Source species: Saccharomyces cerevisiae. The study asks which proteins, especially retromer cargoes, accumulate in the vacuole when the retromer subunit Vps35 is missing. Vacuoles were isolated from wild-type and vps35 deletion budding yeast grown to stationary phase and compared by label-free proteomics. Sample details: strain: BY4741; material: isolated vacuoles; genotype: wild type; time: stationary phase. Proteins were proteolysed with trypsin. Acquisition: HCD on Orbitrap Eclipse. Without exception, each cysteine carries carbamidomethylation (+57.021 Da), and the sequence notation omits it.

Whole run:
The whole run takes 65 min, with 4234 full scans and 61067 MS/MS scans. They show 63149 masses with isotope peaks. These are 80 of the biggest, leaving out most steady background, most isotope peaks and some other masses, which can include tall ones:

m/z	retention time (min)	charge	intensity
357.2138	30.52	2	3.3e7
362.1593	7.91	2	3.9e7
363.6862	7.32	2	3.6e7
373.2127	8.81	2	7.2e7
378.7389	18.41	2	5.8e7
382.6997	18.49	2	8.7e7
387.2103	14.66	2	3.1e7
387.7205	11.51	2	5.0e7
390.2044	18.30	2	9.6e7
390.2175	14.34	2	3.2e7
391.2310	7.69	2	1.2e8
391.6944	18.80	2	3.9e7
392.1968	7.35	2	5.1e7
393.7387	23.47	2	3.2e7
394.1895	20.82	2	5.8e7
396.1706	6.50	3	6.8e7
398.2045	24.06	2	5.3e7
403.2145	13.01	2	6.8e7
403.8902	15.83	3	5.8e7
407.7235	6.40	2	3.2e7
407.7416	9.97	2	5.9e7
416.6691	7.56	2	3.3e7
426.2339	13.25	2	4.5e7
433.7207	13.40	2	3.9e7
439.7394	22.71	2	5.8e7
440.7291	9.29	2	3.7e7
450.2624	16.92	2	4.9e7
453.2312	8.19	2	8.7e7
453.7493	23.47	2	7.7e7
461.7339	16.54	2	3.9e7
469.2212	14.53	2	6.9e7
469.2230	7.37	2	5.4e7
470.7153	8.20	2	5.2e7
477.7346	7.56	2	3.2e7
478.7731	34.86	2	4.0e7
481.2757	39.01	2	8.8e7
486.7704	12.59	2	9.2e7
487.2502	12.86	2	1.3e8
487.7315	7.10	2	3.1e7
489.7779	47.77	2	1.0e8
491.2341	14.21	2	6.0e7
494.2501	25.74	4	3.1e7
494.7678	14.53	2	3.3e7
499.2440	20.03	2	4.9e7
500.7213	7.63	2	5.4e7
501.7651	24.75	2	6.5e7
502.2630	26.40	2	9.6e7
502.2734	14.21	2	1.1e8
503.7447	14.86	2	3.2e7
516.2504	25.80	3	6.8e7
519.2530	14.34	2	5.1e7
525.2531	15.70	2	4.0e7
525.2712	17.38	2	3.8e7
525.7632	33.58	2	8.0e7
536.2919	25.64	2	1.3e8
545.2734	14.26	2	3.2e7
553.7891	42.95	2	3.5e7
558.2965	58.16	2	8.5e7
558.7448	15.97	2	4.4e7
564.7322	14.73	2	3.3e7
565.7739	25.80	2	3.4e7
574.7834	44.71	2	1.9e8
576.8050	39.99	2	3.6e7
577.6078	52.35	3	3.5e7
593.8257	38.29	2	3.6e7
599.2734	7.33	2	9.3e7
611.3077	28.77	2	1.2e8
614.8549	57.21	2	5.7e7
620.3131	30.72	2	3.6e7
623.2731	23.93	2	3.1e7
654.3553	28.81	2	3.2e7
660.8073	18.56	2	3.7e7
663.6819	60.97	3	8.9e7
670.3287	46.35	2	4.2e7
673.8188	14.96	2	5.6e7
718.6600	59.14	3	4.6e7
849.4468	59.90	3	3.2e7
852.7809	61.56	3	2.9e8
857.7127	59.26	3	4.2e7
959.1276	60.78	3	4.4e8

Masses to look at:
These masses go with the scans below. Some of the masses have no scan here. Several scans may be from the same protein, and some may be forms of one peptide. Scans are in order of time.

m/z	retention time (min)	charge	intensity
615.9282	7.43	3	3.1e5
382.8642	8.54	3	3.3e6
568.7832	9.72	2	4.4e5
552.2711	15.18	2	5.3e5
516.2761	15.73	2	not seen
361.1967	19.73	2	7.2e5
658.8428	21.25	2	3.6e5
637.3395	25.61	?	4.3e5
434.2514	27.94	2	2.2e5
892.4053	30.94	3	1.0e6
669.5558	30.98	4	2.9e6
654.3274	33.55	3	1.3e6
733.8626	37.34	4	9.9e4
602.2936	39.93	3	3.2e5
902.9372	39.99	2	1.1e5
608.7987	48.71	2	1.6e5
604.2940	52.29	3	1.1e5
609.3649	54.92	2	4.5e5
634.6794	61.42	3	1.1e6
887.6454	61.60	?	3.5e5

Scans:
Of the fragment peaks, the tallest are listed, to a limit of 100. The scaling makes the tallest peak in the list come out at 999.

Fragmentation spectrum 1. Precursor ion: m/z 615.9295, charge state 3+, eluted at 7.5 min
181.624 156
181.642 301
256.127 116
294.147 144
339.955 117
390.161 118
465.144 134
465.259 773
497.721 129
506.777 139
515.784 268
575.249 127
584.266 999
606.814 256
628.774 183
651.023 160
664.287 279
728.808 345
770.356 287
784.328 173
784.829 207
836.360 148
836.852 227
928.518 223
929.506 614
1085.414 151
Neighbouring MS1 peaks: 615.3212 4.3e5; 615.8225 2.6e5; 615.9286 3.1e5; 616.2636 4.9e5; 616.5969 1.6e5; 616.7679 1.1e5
Peaks accounted for:
  728.81 y13++
  770.36 y7
  664.29 y12++
  784.83 y14-NH3++ isotope
  628.77 y11++
  784.33 y14-NH3++
  836.36 y15++
  497.72 y9++
  390.16 b4
Sequence: SSSQEAFDSHGNTEHGR
How sure: high
From: Vacuolar zinc transporter ZRC1 (ZRC1, P20107)

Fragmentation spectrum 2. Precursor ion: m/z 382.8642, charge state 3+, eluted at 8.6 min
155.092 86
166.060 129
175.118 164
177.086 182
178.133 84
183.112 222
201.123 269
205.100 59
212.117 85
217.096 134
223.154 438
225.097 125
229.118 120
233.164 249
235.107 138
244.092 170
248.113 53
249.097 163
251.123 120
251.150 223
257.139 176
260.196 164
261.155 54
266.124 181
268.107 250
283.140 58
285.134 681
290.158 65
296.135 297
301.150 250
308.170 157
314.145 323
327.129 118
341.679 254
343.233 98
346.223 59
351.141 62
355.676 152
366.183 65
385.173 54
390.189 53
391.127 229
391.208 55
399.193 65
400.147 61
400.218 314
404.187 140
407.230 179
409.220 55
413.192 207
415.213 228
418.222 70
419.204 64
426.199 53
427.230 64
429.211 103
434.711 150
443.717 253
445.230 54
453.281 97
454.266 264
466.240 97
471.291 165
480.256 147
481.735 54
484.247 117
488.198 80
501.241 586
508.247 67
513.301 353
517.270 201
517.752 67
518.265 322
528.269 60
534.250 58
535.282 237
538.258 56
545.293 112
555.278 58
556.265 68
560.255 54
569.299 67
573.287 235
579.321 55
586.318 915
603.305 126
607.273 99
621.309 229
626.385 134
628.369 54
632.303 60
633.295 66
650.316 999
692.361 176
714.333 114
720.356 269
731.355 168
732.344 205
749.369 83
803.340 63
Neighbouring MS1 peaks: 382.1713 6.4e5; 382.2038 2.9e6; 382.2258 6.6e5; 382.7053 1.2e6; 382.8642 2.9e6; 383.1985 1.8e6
Peaks accounted for:
  314.15 y3
  296.14 y3-H2O
  720.36 b6
  443.72 y8++
  233.16 a2
  621.31 y6
  732.34 y7-NH3
  177.09 y2
  692.36 a6
  731.36 y7-H2O
  434.71 y8-H2O++
  603.31 y6-H2O
  484.25 y5
  466.24 y5-H2O
  749.37 y7
  508.25 y9-H2O++
  366.18 y7-H2O++
  427.23 y4
  409.22 y4-H2O
  261.16 b2
Sequence: IFHQHGIHSA
How sure: very high
From: Vacuolar zinc transporter ZRC1 (ZRC1, P20107)

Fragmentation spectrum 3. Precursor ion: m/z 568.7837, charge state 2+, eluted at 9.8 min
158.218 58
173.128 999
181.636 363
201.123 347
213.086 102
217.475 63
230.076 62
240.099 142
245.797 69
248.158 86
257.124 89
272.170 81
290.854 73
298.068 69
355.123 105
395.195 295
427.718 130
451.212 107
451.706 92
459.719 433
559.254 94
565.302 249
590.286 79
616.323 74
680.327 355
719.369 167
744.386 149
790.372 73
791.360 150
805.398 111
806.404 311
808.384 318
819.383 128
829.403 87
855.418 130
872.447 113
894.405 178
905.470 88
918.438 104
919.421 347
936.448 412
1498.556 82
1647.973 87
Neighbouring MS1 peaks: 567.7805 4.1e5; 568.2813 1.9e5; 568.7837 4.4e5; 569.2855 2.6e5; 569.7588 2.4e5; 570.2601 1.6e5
Peaks accounted for:
  173.13 a2
  459.72 y8-H2O++
  936.45 y8
  680.33 y6
  919.42 y8-NH3
  201.12 b2
  808.38 y7
  395.20 y3
  565.30 y5
  791.36 y7-NH3
  744.39 y7-CH4SO
  872.45 y8-CH4SO
  918.44 y8-H2O
  257.12 internal QQ
  248.16 y2
  790.37 y7-H2O
Sequence: TVQQDGIM[Oxidation]TK
How sure: very high
From: Isocitrate dehydrogenase [NADP], mitochondrial (IDP1, P21954)

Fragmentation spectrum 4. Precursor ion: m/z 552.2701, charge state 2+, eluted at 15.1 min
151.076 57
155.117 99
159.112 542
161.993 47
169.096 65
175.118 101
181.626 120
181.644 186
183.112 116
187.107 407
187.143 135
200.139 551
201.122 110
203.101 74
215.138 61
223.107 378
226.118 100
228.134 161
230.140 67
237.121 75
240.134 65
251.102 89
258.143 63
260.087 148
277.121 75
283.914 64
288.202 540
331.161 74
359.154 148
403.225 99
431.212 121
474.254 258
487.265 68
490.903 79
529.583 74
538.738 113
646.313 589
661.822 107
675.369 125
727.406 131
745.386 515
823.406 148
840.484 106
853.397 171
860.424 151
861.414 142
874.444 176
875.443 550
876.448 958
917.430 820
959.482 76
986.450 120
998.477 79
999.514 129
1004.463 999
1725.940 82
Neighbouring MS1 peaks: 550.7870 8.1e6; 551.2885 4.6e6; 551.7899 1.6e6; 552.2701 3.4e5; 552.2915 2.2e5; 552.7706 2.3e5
Peaks accounted for:
  1004.46 y9
  917.43 y8
  646.31 y5
  159.11 a2
  288.20 y2
  745.39 y6
  187.11 b2
  260.09 internal SGD
  359.15 b4
  986.45 y9-H2O
  175.12 y1
  226.12 b3-H2O
  403.23 y3
  331.16 a4
  169.10 b2-H2O
Sequence: VSGDVNEDIR
How sure: very high
From: Vacuolar zinc transporter ZRC1 (ZRC1, P20107)

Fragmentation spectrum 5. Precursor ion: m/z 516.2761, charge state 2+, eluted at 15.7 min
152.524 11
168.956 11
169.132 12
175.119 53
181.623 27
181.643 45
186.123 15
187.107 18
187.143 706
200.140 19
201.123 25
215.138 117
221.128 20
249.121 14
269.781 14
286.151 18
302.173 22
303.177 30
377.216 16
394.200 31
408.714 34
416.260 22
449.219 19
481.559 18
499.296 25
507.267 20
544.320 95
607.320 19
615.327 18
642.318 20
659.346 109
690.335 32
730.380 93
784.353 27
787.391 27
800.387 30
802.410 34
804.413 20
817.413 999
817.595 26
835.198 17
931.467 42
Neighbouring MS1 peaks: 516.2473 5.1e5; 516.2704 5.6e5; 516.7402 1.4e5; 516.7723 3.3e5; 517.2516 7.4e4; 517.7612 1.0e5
Peaks accounted for:
  817.41 y7
  187.14 a2
  215.14 b2
  659.35 y5
  544.32 y4
  730.38 y6
  175.12 y1
  800.39 y7-NH3
  303.18 y2
  201.12 internal IS
  302.17 b3
  416.26 y3
  507.27 prec-H2O++
  642.32 y5-NH3
  286.15 y2-NH3
Sequence: TISADQIQR
How sure: very high
From: Vacuolar zinc transporter ZRC1 (ZRC1, P20107)

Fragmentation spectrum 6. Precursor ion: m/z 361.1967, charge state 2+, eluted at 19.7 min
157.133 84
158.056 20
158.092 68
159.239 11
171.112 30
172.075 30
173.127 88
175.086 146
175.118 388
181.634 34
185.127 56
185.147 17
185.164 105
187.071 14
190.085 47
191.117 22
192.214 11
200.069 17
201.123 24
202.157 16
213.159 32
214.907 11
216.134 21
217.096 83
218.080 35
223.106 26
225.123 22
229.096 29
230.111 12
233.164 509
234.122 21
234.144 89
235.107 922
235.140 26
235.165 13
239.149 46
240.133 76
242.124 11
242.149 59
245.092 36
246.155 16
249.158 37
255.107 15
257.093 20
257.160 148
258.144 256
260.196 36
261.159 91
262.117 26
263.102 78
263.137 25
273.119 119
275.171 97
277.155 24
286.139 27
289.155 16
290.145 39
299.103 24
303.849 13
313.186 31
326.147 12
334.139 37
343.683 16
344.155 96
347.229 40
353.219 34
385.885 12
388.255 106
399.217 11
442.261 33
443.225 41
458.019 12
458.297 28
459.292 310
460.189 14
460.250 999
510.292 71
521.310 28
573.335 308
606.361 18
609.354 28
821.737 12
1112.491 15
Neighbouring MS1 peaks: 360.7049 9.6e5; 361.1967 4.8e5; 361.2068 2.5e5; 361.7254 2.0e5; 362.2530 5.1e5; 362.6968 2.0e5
Peaks accounted for: no ion series assigned
Sequence: not identified

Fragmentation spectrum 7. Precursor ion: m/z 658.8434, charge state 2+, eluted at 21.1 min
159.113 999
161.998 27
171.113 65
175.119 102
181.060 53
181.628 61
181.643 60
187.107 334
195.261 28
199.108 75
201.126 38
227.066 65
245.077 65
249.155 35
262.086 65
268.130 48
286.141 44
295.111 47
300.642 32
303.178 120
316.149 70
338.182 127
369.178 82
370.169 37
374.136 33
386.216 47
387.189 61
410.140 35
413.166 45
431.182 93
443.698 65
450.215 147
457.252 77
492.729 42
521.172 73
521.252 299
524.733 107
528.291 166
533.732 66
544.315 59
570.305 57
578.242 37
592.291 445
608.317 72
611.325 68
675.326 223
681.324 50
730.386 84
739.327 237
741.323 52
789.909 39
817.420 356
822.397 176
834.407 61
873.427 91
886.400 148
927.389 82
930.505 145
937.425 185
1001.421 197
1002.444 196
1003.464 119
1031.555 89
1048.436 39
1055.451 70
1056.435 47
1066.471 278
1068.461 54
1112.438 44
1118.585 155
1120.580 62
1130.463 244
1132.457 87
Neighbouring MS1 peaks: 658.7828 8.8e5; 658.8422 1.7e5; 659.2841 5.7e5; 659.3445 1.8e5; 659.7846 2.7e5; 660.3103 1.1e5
Compared with scan 5, the neutral mass is about 285.13 Da heavier. Shared peaks include scan 5's y1, y2, y4, y6 and y7.
Peaks accounted for:
  817.42 y7
  1118.59 y10
  930.51 y8
  303.18 y2
  175.12 y1
  1031.56 y9
  730.39 y6
  369.18 b4-H2O
  199.11 b2
  608.32 y11++
  171.11 a2
  387.19 b4
  544.32 y4
  268.13 b3-H2O
  286.14 b3
Sequence: TPSTISADQIQR
How sure: very high
From: Vacuolar zinc transporter ZRC1 (ZRC1, P20107)

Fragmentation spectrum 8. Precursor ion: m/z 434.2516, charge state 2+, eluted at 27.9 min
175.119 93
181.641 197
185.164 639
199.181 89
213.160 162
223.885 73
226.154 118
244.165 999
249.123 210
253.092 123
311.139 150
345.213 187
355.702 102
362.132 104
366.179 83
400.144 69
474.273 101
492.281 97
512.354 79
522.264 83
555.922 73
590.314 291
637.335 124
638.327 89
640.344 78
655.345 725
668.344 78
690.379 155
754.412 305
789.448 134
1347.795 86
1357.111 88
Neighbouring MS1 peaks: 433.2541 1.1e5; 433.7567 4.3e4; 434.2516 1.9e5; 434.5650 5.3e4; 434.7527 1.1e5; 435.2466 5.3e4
Peaks accounted for:
  244.17 y2
  655.35 y5
  185.16 a2
  754.41 y6
  249.12 internal FT
  345.21 y3
  213.16 b2
  311.14 internal YF
  637.34 y5-H2O
  226.15 y2-H2O
  474.27 y4-H2O
  492.28 y4
Sequence: IVYFTPK
How sure: very high
From: Uncharacterized protein YNR034W-A (YNR034W-A, Q3E841)

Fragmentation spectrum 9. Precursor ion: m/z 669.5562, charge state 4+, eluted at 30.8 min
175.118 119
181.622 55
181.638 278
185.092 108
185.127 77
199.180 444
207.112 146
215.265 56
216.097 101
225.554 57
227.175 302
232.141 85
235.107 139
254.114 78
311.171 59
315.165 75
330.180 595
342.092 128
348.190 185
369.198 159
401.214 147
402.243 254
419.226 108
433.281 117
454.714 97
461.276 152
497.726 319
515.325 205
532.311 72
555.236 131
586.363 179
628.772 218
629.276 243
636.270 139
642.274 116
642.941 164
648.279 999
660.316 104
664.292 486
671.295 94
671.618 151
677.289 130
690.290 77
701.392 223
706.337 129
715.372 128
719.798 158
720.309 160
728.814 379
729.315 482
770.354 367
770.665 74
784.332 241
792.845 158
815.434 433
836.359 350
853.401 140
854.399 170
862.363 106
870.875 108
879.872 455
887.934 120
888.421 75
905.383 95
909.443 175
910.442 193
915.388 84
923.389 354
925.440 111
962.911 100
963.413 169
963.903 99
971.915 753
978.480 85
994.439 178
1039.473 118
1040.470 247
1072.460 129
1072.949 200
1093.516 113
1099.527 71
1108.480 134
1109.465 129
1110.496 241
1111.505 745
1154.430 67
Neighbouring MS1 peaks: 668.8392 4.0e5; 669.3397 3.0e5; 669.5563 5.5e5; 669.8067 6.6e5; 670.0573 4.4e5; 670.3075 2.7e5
Against scan 1, the neutral mass is about 829.43 Da heavier. The peaks in common include scan 1's y7, y9++, y11++, y12++, y13++ and y15++.
Peaks accounted for:
  648.28 y18+++
  971.92 y18++
  330.18 b3-H2O
  664.29 y12++
  729.32 y13++ isotope
  879.87 y16++
  199.18 internal II-CO
  728.81 y13++
  770.35 y7
  923.39 y17++
  836.36 y15++
  497.73 y9++
  227.18 internal II
  629.28 y11++ isotope
  784.33 y14-NH3++
  628.77 y11++
  348.19 b3
  994.44 y9
  963.41 y18-NH3++
  720.31 y13-NH3++
  369.20 y3
  792.85 y14++
  719.80 y13-H2O++
  461.28 b4
  207.11 a2
  235.11 b2
  555.24 y10++
  677.29 y19+++
  1109.47 y10
  1072.46 y21++
  715.37 b8-H2O
  175.12 y1
  433.28 a4
  870.88 y16-H2O++
  185.09 internal SP
  216.10 internal SQ
  962.91 y18-H2O++
  232.14 y2
  185.13 internal IA
  532.31 b5
Sequence: FSIIAGGSPSSSQEAFDSHGNTEHGR
How sure: very high
From: Vacuolar zinc transporter ZRC1 (ZRC1, P20107)

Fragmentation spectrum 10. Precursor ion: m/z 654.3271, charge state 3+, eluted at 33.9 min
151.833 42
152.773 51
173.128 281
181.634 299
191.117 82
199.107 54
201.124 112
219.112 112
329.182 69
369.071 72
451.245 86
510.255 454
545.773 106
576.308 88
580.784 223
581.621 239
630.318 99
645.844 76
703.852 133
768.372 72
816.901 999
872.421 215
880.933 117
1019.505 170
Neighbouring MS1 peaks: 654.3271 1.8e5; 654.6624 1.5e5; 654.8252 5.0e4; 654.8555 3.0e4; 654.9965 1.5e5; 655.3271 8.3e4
Peaks accounted for:
  816.90 y14++
  173.13 a2
  580.78 y10++
  872.42 y15-NH3++
  703.85 y12++
  880.93 y15++
  201.12 b2
  630.32 y11++
  451.25 y7++
  768.37 y13++
  329.18 b3
Sequence: TVQPEFVSGDVNEDIRR
How sure: high
From: Vacuolar zinc transporter ZRC1 (ZRC1, P20107)

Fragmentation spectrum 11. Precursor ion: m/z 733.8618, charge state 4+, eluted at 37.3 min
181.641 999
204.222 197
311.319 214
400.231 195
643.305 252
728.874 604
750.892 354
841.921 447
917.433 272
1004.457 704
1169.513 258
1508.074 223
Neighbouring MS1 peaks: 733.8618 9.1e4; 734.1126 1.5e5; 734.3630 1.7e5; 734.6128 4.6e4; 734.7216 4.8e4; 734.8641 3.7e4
Peaks accounted for:
  1004.46 y9
  728.87 b13++
  841.92 b15++
  917.43 y8
Sequence: IFHQHGIHSATVQPEFVSGDVNEDIR
How sure: low
From: Vacuolar zinc transporter ZRC1 (ZRC1, P20107), if the peptide is right

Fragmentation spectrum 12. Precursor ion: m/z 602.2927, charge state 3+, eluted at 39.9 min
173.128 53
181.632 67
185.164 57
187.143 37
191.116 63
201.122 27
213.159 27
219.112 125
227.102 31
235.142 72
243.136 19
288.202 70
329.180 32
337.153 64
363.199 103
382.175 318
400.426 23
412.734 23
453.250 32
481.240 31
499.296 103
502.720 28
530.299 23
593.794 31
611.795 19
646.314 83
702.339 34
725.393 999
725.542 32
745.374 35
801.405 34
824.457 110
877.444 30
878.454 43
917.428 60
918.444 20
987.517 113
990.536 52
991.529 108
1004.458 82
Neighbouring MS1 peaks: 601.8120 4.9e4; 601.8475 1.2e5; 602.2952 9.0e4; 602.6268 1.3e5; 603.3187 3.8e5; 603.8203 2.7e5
Against scan 4, this peptide measures about 701.33 Da heavier. The peaks in common include that scan's y2, y5, y6, y8 and y9.
Peaks accounted for:
  646.31 y5
  1004.46 y9
  288.20 y2
  917.43 y8
  173.13 a2
  745.37 y6
  801.41 b7
  702.34 b6
  329.18 b3
  201.12 b2
Sequence: TVQPEFVSGDVNEDIR
How sure: very high
From: Vacuolar zinc transporter ZRC1 (ZRC1, P20107)

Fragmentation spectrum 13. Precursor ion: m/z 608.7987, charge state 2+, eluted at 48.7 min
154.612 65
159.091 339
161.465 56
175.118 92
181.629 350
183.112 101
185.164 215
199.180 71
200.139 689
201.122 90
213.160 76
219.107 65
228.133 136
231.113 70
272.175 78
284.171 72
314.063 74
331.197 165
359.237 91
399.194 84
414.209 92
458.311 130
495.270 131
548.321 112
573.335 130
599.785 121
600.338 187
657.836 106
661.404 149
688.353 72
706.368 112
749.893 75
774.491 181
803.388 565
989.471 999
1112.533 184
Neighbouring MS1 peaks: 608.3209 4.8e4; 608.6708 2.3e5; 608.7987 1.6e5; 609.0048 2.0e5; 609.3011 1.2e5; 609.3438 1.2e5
Peaks accounted for:
  989.47 y8
  200.14 a2
  803.39 y7
  159.09 W immonium
  185.16 internal VL-CO
  228.13 b2
  573.34 y5
  458.31 y4
  599.79 prec-H2O++
  175.12 y1
  414.21 b3
  359.24 y3
  213.16 internal VL
  688.35 y6
Sequence: NLWDDDVLAR
How sure: very high
From: Cystathionine beta-synthase (CYS4, P32582)

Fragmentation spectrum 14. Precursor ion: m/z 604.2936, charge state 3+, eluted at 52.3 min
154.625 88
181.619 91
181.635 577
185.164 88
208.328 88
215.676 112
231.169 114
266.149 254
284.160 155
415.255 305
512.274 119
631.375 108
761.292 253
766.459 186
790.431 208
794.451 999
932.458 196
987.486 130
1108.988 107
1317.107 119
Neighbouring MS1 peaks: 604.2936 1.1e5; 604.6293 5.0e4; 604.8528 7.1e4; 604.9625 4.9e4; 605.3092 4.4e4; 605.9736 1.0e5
Peaks accounted for: no ion series assigned
Sequence: no confident match

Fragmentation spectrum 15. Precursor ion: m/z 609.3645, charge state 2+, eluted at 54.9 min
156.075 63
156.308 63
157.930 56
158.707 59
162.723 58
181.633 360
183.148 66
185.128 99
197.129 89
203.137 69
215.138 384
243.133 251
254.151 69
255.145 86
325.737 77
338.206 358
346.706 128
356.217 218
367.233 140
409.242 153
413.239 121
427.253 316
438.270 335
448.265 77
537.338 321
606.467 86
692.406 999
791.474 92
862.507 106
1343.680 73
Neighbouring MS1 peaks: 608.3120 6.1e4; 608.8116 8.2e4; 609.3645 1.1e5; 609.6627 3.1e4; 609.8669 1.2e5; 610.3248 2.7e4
Peaks accounted for:
  692.41 y7
  215.14 a2
  338.21 b3-H2O
  438.27 internal PGVIA
  537.34 internal PGVIAV
  427.25 b4
  243.13 b2
  356.22 b3
  409.24 b4-H2O
  367.23 internal PGVI
  346.71 y7++
  862.51 y9
  185.13 internal LA
  791.47 y8
  197.13 internal VP
  255.15 y2
  254.15 internal VPG
  156.08 y1
Sequence: EILAVPGVIAVH
How sure: very high
From: Vacuolar zinc transporter ZRC1 (ZRC1, P20107)

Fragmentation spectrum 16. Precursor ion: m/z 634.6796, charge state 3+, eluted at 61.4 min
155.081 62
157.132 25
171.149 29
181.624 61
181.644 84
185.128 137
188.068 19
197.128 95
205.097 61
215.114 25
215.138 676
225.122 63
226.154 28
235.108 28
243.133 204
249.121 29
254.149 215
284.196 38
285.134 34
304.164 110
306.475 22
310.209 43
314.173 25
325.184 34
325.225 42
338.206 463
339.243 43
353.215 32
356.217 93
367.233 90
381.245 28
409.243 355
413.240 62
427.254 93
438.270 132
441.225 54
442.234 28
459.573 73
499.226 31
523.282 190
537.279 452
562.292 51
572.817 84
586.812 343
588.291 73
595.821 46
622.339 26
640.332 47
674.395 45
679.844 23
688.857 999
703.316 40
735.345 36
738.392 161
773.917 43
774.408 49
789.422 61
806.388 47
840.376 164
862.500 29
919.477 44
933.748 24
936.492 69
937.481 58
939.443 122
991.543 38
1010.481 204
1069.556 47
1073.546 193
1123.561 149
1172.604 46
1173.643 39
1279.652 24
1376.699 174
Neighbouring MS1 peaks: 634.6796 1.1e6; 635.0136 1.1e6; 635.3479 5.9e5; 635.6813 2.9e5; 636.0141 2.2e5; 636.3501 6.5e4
Compared with scan 15, this peptide measures about 684.30 Da heavier. The peaks in common include scan 15's b2, b3 and b4. Shifted by that mass, divided by the ion's charge: that scan's y1 to 840.38 (y6 here), y2 to 939.44 (y7 here), y7 to 1376.70 (y12 here), y7++ to 688.86 (y12++ here).
Peaks accounted for:
  688.86 y12++
  215.14 a2
  338.21 b3-H2O
  409.24 b4-H2O
  254.15 internal VPG
  243.13 b2
  1010.48 y8
  1376.70 y12
  840.38 y6
  738.39 y13++
  1123.56 y9
  185.13 internal LA
  438.27 internal PGVIA
  939.44 y7
  304.16 y2
  197.13 internal VP
  356.22 b3
  427.25 b4
  367.23 internal PGVI
  588.29 y4
  225.12 b2-H2O
  155.08 internal PG
  205.10 y1
  441.23 y3
  562.29 y9++
  640.33 y11++
  773.92 y14++
  703.32 y5
  284.20 internal LAV
  285.13 internal FH
  325.18 internal AVPG
  353.22 internal VPGV
  499.23 internal VHDF
  157.13 internal LA-CO
  1279.65 y11
Sequence: EILAVPGVIAVHDFHVW
How sure: very high
From: Vacuolar zinc transporter ZRC1 (ZRC1, P20107)

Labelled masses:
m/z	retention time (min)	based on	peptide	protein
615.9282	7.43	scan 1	SSSQEAFDSHGNTEHGR	ZRC1
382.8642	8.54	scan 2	IFHQHGIHSA	ZRC1
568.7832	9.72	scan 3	TVQQDGIM[Oxidation]TK	IDP1
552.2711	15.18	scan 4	VSGDVNEDIR	ZRC1
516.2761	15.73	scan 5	TISADQIQR	ZRC1
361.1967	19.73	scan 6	unknown	-
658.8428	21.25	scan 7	TPSTISADQIQR	ZRC1
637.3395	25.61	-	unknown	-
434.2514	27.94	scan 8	IVYFTPK	YNR034W-A
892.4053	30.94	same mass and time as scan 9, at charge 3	FSIIAGGSPSSSQEAFDSHGNTEHGR	ZRC1
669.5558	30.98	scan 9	FSIIAGGSPSSSQEAFDSHGNTEHGR	ZRC1
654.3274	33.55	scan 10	TVQPEFVSGDVNEDIRR	ZRC1
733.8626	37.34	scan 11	IFHQHGIHSATVQPEFVSGDVNEDIR (uncertain)	ZRC1, if the peptide is right
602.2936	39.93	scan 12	TVQPEFVSGDVNEDIR	ZRC1
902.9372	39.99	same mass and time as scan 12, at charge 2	TVQPEFVSGDVNEDIR	ZRC1
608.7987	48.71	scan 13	NLWDDDVLAR	CYS4
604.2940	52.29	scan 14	unknown	-
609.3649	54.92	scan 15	EILAVPGVIAVH	ZRC1
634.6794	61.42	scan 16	EILAVPGVIAVHDFHVW	ZRC1
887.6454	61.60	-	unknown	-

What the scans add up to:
- Scans 1, 2, 4, 5, 7, 9, 10, 12, 15 and 16: 10 peptides of Vacuolar zinc transporter ZRC1 (ZRC1, P20107). These scans cover residues 298-326, 358-384 and 386-411 of its 442 residues. Scan 11 may belong here too.